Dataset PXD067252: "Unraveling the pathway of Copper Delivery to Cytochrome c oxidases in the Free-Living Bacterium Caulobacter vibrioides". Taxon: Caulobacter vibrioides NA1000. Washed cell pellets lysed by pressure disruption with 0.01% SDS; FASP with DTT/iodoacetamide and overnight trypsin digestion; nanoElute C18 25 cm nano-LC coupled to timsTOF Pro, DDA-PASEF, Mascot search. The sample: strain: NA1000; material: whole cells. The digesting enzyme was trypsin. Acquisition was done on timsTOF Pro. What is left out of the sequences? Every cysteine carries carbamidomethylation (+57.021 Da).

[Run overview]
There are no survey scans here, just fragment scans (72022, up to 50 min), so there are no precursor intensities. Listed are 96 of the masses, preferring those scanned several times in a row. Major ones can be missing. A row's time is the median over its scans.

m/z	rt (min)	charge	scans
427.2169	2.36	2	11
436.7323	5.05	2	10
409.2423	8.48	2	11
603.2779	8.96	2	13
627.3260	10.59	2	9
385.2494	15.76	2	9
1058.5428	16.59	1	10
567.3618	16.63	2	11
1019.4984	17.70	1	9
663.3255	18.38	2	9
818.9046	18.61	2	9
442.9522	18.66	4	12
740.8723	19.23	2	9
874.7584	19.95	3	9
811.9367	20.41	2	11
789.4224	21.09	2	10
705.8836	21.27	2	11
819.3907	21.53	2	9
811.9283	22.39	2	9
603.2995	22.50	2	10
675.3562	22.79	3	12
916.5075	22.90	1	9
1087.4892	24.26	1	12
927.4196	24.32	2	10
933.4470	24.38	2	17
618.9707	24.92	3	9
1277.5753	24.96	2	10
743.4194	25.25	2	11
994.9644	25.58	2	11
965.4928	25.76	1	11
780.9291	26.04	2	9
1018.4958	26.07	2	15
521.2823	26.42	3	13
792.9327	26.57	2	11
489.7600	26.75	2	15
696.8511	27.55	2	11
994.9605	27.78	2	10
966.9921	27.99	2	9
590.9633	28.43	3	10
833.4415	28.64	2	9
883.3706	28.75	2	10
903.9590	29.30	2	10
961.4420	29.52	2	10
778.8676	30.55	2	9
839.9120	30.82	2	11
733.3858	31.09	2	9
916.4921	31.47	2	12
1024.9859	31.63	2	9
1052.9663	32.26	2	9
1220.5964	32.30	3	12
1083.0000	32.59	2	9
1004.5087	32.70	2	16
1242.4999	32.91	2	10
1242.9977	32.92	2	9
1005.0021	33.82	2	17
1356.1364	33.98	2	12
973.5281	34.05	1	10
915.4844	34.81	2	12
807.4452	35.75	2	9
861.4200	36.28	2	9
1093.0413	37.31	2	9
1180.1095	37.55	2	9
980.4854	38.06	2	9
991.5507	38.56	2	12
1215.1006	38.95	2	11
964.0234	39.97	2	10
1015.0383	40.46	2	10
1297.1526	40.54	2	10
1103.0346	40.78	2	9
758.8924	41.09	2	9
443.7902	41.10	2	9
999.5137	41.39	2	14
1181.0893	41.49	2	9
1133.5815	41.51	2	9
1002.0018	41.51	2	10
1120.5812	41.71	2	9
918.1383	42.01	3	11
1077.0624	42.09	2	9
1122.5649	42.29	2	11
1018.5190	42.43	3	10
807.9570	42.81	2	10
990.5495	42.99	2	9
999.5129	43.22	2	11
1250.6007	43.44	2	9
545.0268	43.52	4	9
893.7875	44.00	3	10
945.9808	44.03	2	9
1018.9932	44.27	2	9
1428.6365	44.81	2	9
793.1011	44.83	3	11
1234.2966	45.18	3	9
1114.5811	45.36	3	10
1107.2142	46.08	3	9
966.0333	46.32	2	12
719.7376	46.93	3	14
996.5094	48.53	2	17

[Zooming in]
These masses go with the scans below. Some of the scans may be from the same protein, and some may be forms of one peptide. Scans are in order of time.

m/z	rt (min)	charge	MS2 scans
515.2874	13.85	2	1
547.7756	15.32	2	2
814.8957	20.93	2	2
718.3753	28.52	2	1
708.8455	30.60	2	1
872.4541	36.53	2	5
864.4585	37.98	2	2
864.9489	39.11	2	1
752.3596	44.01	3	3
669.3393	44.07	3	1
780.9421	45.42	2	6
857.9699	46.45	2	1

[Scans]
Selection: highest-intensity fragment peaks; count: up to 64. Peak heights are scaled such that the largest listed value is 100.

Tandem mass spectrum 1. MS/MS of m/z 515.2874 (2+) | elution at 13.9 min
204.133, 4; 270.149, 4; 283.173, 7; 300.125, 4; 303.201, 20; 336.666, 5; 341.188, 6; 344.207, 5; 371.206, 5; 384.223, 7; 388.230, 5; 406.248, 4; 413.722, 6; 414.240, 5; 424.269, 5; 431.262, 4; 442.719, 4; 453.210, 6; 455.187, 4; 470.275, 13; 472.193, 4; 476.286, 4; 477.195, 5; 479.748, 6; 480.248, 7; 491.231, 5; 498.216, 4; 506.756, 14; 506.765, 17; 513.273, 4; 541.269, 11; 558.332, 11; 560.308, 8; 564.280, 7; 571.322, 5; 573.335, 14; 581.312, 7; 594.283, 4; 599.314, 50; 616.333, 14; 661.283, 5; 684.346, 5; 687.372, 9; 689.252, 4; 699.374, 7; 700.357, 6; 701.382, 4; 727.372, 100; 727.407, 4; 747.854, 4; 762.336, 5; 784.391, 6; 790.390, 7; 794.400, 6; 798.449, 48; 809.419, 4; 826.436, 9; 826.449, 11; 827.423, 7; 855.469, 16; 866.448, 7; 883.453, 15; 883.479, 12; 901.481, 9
Top candidate: VRDVEQVGK, 99%
Protein: Large ribosomal subunit protein bL17 (rplQ, B8H4G0)
Peak identities:
  204.133 y2
  303.201 y3
  431.262 y4
  560.308 y5
  371.206 b3
  470.275 b4
  599.314 b5
  727.372 b6
  826.436 b7
  413.722 b7++
  883.453 b8
  414.240 y4-NH3
  581.312 b5-H2O
  809.419 b7-NH3
  866.448 b8-NH3
  571.322 a5
  699.374 a6
  798.449 a7
  855.469 a8
  506.765 parent-NH3++

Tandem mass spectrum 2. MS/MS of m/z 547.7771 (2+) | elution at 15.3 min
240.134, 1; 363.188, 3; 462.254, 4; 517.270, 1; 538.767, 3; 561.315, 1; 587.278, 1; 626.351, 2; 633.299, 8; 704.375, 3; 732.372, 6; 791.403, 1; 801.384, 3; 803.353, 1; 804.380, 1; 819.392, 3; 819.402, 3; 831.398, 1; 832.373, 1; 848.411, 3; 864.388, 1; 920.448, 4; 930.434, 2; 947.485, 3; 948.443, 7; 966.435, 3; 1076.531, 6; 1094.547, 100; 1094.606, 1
Top candidate: FVDRDVSEK, 99%
Protein: Large ribosomal subunit protein bL17 (rplQ, B8H4G0)
Peak identities:
  363.188 y3
  462.254 y4
  848.411 y7
  947.485 y8
  633.299 b5
  732.372 b6
  819.402 b7
  948.443 b8
  801.384 b7-H2O
  930.434 b8-H2O
  704.375 a6
  791.403 a7
  920.448 a8
  538.767 parent-H2O++
  1094.547 parent

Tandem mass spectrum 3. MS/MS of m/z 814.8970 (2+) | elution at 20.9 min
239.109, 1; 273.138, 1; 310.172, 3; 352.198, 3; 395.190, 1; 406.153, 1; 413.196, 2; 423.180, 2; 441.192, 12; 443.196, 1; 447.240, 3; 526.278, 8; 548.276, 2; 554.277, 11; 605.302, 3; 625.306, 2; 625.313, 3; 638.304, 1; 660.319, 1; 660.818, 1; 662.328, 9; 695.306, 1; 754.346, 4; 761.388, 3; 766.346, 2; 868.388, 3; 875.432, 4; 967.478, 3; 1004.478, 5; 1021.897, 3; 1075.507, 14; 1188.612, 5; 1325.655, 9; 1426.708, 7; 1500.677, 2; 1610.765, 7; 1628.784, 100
Top candidate: AMTHIAENVGGTHYK, 99%
Protein: Bacterial ceramide synthase (bcerS, A0A0H3C8X0)
Peak identities:
  310.172 y2
  447.240 y3
  548.276 y4
  605.302 y5
  662.328 y6
  761.388 y7
  875.432 y8
  1004.478 y9
  1075.507 y10
  1188.612 y11
  1325.655 y12
  1426.708 y13
  441.192 b4
  554.277 b5
  625.313 b6
  754.346 b7
  868.388 b8
  967.478 b9
  660.319 b13++
  423.180 b4-H2O
  413.196 a4
  526.278 a5
  1628.784 parent
  352.198 internal THI
  660.818 b13++ M+1

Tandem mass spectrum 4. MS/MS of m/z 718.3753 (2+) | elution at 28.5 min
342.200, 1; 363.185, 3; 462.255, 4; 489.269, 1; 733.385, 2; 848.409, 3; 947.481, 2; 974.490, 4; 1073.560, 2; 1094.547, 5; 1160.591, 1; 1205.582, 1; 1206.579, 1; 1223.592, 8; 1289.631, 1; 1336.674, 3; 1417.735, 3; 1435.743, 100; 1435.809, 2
Relative to scan 2, this peptide measures about 341.20 Da heavier. Recurring here: scan 2's y3, y4, y7 and y8. Moved by the same mass: scan 2's b5 to 974.490 (b8 here), b6 to 1073.560 (b9 here), b7 to 1160.591 (b10 here), b8 to 1289.631 (b11 here).
Top candidate: VIEFVDRDVSEK, 99%
Protein: Large ribosomal subunit protein bL17 (rplQ, B8H4G0)
Peak identities:
  363.185 y3
  462.255 y4
  733.385 y6
  848.409 y7
  947.481 y8
  1094.547 y9
  1223.592 y10
  1336.674 y11
  342.200 b3
  489.269 b4
  974.490 b8
  1073.560 b9
  1160.591 b10
  1289.631 b11
  1205.582 y10-H2O
  1435.743 parent
  1206.579 y10-H2O M+1

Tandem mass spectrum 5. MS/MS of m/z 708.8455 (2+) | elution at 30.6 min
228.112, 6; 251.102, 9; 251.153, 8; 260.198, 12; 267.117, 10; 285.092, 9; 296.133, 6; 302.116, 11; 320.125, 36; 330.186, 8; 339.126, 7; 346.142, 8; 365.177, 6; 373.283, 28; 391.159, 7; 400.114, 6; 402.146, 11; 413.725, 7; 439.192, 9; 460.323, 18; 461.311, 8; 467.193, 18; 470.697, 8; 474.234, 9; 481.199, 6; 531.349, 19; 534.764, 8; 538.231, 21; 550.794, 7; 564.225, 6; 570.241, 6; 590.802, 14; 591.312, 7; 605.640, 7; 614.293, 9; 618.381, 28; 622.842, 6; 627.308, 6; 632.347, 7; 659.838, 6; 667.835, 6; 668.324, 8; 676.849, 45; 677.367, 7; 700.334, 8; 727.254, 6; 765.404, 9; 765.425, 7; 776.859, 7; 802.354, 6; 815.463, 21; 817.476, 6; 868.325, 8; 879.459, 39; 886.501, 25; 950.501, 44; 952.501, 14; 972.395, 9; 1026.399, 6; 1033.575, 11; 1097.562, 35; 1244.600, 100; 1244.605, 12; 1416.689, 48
Top candidate: TAM(+15.99)FANM(+15.99)SASLIK, 99%
Protein: Large ribosomal subunit protein bL17 (rplQ, B8H4G0)
Peak identities:
  260.198 y2
  373.283 y3
  531.349 y5
  618.381 y6
  765.425 y7
  879.459 y8
  950.501 y9
  1097.562 y10
  1244.600 y11
  320.125 b3
  467.193 b4
  538.231 b5
  815.463 y8-CH4SO
  886.501 y9-CH4SO
  614.293 y11-NH3++
  302.116 b3-H2O
  474.234 b5-CH4SO
  868.325 b8-H2O
  1026.399 b10-H2O
  676.849 parent-CH4SO++
  700.334 parent-NH3++
  1416.689 parent

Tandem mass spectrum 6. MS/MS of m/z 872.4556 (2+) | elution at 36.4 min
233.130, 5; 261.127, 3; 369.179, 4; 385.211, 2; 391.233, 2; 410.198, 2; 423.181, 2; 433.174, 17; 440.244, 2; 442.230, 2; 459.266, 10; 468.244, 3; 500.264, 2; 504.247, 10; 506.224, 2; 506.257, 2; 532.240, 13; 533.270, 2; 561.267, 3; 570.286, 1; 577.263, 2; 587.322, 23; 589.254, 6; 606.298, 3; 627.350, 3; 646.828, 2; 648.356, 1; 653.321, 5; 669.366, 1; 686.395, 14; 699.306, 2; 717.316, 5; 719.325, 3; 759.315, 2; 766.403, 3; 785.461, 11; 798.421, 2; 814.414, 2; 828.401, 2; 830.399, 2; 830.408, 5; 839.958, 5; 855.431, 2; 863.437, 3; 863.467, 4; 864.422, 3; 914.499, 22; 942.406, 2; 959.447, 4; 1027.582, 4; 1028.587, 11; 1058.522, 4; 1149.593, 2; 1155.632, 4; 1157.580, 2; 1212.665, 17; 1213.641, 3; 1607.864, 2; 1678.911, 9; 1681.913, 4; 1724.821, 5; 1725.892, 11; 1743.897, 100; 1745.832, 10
Top candidate: M(+15.99)LGDVGQIEVVQANVR, 99%
Protein: NADH-ubiquinone oxidoreductase subunit (CCNA_03718, A0A0H3CCA7)
Peak identities:
  459.266 y4
  587.322 y5
  686.395 y6
  785.461 y7
  914.499 y8
  1027.582 y9
  1155.632 y10
  1212.665 y11
  261.127 b2
  433.174 b4
  532.240 b5
  589.254 b6
  717.316 b7
  830.408 b8
  959.447 b9
  1058.522 b10
  1157.580 b11
  669.366 y6-NH3
  468.244 b5-CH4SO
  653.321 b7-CH4SO
  699.306 b7-H2O
  766.403 b8-CH4SO
  942.406 b9-NH3
  233.130 a2
  504.247 a5
  561.267 a6
  863.437 parent-H2O++
  1743.897 parent

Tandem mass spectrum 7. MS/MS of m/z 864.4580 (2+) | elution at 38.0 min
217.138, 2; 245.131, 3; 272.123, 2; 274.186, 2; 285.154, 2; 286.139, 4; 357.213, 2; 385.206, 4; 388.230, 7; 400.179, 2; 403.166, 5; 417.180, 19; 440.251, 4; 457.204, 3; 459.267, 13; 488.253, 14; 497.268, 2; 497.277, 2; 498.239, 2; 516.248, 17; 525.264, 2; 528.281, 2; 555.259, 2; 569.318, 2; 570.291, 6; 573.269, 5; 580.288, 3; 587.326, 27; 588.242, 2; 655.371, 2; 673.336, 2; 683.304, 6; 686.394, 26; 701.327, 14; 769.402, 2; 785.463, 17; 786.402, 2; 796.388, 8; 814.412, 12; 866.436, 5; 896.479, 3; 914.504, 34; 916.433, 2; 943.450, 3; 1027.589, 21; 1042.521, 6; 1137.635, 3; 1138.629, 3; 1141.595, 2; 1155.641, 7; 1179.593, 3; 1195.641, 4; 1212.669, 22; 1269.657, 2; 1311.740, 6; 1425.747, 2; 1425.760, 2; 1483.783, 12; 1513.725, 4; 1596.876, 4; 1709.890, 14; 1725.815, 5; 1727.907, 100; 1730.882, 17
Compared with scan 6, this peptide measures about 16.00 Da lighter. Shared peaks include scan 6's y4, y5, y6, y7, y8, y9, y10 and y11. Moved by the same mass: that scan's b2 to 245.131, b4 to 417.180, b5 to 516.248, b6 to 573.269, b7 to 701.327.
Top candidate: MLGDVGQIEVVQANVR, 99%
Protein: NADH-ubiquinone oxidoreductase subunit (CCNA_03718, A0A0H3CCA7)
Peak identities:
  274.186 y2
  388.230 y3
  459.267 y4
  587.326 y5
  686.394 y6
  785.463 y7
  914.504 y8
  1027.589 y9
  1155.641 y10
  1212.669 y11
  1311.740 y12
  1483.783 y14
  1596.876 y15
  245.131 b2
  417.180 b4
  516.248 b5
  573.269 b6
  701.327 b7
  814.412 b8
  943.450 b9
  1042.521 b10
  1141.595 b11
  1269.657 b12
  1137.635 y10-H2O
  1138.629 y10-NH3
  569.318 y10-H2O++
  1195.641 y11-NH3
  498.239 b5-H2O
  555.259 b6-H2O
  217.138 a2
  488.253 a5
  673.336 a7
  1727.907 parent
  272.123 internal GDV
  285.154 internal VGQ
  286.139 internal LGD
  385.206 internal LGDV

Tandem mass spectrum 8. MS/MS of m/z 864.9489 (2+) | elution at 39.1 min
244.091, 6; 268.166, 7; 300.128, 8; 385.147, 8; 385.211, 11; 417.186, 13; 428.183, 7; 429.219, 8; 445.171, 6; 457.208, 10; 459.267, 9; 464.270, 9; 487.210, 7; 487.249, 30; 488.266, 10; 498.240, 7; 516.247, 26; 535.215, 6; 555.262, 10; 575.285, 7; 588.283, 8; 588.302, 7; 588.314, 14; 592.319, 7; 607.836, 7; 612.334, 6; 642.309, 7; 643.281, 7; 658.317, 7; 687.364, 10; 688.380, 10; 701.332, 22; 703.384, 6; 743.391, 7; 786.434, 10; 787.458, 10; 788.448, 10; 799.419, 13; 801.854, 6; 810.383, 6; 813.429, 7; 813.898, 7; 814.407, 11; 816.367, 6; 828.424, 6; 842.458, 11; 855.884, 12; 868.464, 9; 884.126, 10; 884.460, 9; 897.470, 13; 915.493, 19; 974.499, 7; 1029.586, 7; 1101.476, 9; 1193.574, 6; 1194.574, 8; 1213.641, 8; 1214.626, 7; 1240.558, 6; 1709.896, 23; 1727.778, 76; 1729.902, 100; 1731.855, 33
Against scan 7, this peptide measures about 0.98 Da heavier. Shared peaks include that scan's b4, b5, b7, b8 and y4. Shifted by that mass: scan 7's y5 to 588.314, y7 to 786.434, y8 to 915.493, y11 to 1213.641.
Top candidate: MLGDVGQIEVVQ(+0.98)ANVR, 95%
Protein: NADH-ubiquinone oxidoreductase subunit (CCNA_03718, A0A0H3CCA7)
Peak identities:
  459.267 y4
  588.314 y5
  786.434 y7
  915.493 y8
  1213.641 y11
  799.419 y15++
  417.186 b4
  516.247 b5
  701.332 b7
  814.407 b8
  897.470 y8-H2O
  498.240 b5-H2O
  555.262 b6-H2O

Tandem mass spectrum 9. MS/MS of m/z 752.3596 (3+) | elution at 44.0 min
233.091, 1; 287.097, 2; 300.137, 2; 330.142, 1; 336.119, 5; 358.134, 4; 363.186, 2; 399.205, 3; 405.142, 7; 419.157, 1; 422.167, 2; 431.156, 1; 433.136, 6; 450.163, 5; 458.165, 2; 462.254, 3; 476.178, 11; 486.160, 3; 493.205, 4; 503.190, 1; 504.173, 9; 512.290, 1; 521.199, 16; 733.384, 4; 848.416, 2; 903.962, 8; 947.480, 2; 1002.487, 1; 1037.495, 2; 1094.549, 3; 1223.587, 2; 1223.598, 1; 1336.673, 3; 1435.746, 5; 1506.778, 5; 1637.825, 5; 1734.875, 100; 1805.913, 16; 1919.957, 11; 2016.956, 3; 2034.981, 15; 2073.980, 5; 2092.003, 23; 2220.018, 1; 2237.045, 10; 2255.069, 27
Compared with scan 4, the neutral mass is about 819.32 Da heavier. Recurring here: scan 4's y3, y4, y6, y7, y8, y9, y10 and y11.
Top candidate: YGDNAPMAVIEFVDRDVSEK, 99%
Protein: Large ribosomal subunit protein bL17 (rplQ, B8H4G0)
Peak identities:
  363.186 y3
  462.254 y4
  733.384 y6
  848.416 y7
  947.480 y8
  1094.549 y9
  1223.587 y10
  1336.673 y11
  1435.746 y12
  1506.778 y13
  1637.825 y14
  1734.875 y15
  1805.913 y16
  1919.957 y17
  2034.981 y18
  2092.003 y19
  336.119 b3
  450.163 b4
  521.199 b5
  2016.956 y18-H2O
  2073.980 y19-H2O
  1037.495 y19-H2O++
  433.136 b4-NH3
  503.190 b5-H2O
  504.173 b5-NH3
  422.167 a4
  493.205 a5
  2255.069 parent
  287.097 internal GDN
  300.137 internal APM
  358.134 internal GDNA
  399.205 internal PMAV
  512.290 internal PMAVI

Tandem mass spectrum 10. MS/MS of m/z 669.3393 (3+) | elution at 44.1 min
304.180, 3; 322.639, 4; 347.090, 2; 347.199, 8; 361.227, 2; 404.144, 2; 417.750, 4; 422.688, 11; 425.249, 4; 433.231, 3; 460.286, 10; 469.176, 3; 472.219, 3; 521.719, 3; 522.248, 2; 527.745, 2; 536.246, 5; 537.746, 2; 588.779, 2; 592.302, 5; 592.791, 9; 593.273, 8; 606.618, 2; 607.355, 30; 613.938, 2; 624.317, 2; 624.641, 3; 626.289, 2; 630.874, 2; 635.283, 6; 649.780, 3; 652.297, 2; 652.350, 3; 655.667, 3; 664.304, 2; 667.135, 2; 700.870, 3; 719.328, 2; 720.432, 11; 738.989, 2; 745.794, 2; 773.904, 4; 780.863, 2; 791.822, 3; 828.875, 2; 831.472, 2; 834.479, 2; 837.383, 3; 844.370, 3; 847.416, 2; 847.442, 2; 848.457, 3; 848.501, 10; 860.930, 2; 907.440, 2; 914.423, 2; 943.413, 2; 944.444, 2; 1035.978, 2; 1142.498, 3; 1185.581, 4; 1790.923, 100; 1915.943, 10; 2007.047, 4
Top candidate: TNPFFDHAEVQLFLATR, 99%
Protein: Bacterial ceramide synthase (bcerS, A0A0H3C8X0)
Peak identities:
  347.199 y3
  460.286 y4
  607.355 y5
  304.180 y5++
  720.432 y6
  848.501 y7
  773.904 y13++
  847.442 y14++
  1790.923 y15
  831.472 y7-NH3
  521.719 b9-NH3++
  635.283 b11-NH3++
  907.440 b16-H2O++

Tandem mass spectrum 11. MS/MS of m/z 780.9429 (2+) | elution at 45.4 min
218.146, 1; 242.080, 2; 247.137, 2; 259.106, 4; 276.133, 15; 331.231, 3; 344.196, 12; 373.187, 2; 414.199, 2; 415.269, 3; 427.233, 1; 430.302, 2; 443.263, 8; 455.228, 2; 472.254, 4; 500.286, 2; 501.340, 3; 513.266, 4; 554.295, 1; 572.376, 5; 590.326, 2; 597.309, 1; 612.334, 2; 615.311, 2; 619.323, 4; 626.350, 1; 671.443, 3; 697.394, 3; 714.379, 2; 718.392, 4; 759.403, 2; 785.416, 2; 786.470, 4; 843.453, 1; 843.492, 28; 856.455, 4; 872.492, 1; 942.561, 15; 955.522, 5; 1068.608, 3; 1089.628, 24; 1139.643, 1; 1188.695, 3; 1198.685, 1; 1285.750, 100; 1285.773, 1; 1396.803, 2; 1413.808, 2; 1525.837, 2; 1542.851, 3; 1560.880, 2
Top candidate: FQPVFVGDVAAVIAK, 99%
Protein: NADH-ubiquinone oxidoreductase subunit (CCNA_03718, A0A0H3CCA7)
Peak identities:
  218.146 y2
  331.231 y3
  430.302 y4
  501.340 y5
  572.376 y6
  671.443 y7
  786.470 y8
  843.492 y9
  942.561 y10
  1089.628 y11
  1188.695 y12
  1285.750 y13
  1413.808 y14
  276.133 b2
  373.187 b3
  472.254 b4
  619.323 b5
  718.392 b6
  259.106 b2-NH3
  455.228 b4-NH3
  1560.880 parent
  344.196 internal PVF
  443.263 internal PVFV
  500.286 internal PVFVG
  615.311 internal PVFVGD

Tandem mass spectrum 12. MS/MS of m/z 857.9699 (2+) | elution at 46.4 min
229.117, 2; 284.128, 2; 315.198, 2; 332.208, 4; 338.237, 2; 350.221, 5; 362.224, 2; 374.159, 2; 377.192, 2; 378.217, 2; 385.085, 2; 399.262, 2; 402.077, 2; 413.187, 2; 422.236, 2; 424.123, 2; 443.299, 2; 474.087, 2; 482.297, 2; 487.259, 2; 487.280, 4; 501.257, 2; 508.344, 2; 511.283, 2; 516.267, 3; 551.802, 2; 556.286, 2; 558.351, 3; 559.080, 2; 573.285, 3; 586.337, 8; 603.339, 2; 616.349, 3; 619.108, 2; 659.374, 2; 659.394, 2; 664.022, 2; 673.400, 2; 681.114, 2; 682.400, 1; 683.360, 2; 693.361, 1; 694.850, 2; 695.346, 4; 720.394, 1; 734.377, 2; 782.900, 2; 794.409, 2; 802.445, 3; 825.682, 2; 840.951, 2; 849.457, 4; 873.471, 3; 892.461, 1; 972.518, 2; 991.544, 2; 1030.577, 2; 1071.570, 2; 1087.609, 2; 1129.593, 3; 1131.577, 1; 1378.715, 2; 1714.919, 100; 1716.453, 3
Top candidate: HLVHVSAIGADVNSPAK, 90%
Protein: NADH-ubiquinone oxidoreductase subunit (CCNA_03718, A0A0H3CCA7)
Peak identities:
  315.198 y3
  1129.593 y12
  683.360 y14++
  350.221 b3
  487.280 b4
  586.337 b5
  556.286 y12-H2O++
  332.208 b3-H2O
  558.351 a5
  849.457 parent-NH3++
  1714.919 parent

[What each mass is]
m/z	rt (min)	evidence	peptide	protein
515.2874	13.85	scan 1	VRDVEQVGK	rplQ
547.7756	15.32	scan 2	FVDRDVSEK	rplQ
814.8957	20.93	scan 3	AMTHIAENVGGTHYK	bcerS
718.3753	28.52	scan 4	VIEFVDRDVSEK	rplQ
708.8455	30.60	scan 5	TAM(+15.99)FANM(+15.99)SASLIK	rplQ
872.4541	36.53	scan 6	M(+15.99)LGDVGQIEVVQANVR	NADH-ubiquinone oxidoreductase subunit (A0A0H3CCA7)
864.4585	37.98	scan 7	MLGDVGQIEVVQANVR	NADH-ubiquinone oxidoreductase subunit (A0A0H3CCA7)
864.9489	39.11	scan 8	MLGDVGQIEVVQ(+0.98)ANVR	NADH-ubiquinone oxidoreductase subunit (A0A0H3CCA7)
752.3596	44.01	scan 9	YGDNAPMAVIEFVDRDVSEK	rplQ
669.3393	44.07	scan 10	TNPFFDHAEVQLFLATR	bcerS
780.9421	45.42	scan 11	FQPVFVGDVAAVIAK	NADH-ubiquinone oxidoreductase subunit (A0A0H3CCA7)
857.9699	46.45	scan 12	HLVHVSAIGADVNSPAK	NADH-ubiquinone oxidoreductase subunit (A0A0H3CCA7)

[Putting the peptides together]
- Scans 1, 2, 4, 5 and 9: 5 peptides of Large ribosomal subunit protein bL17 (rplQ, B8H4G0). These scans cover residues 18-30, 70-78 and 104-123 of its 137 residues.
- Scans 3 and 10: 2 peptides of Bacterial ceramide synthase (bcerS, A0A0H3C8X0). These scans cover residues 54-70 and 361-375 of its 384 residues.
- Scans 6, 7, 8, 11 and 12: 3 peptides of NADH-ubiquinone oxidoreductase subunit (CCNA_03718, A0A0H3CCA7). These scans cover residues 44-59, 111-127 and 184-198 of its 319 residues.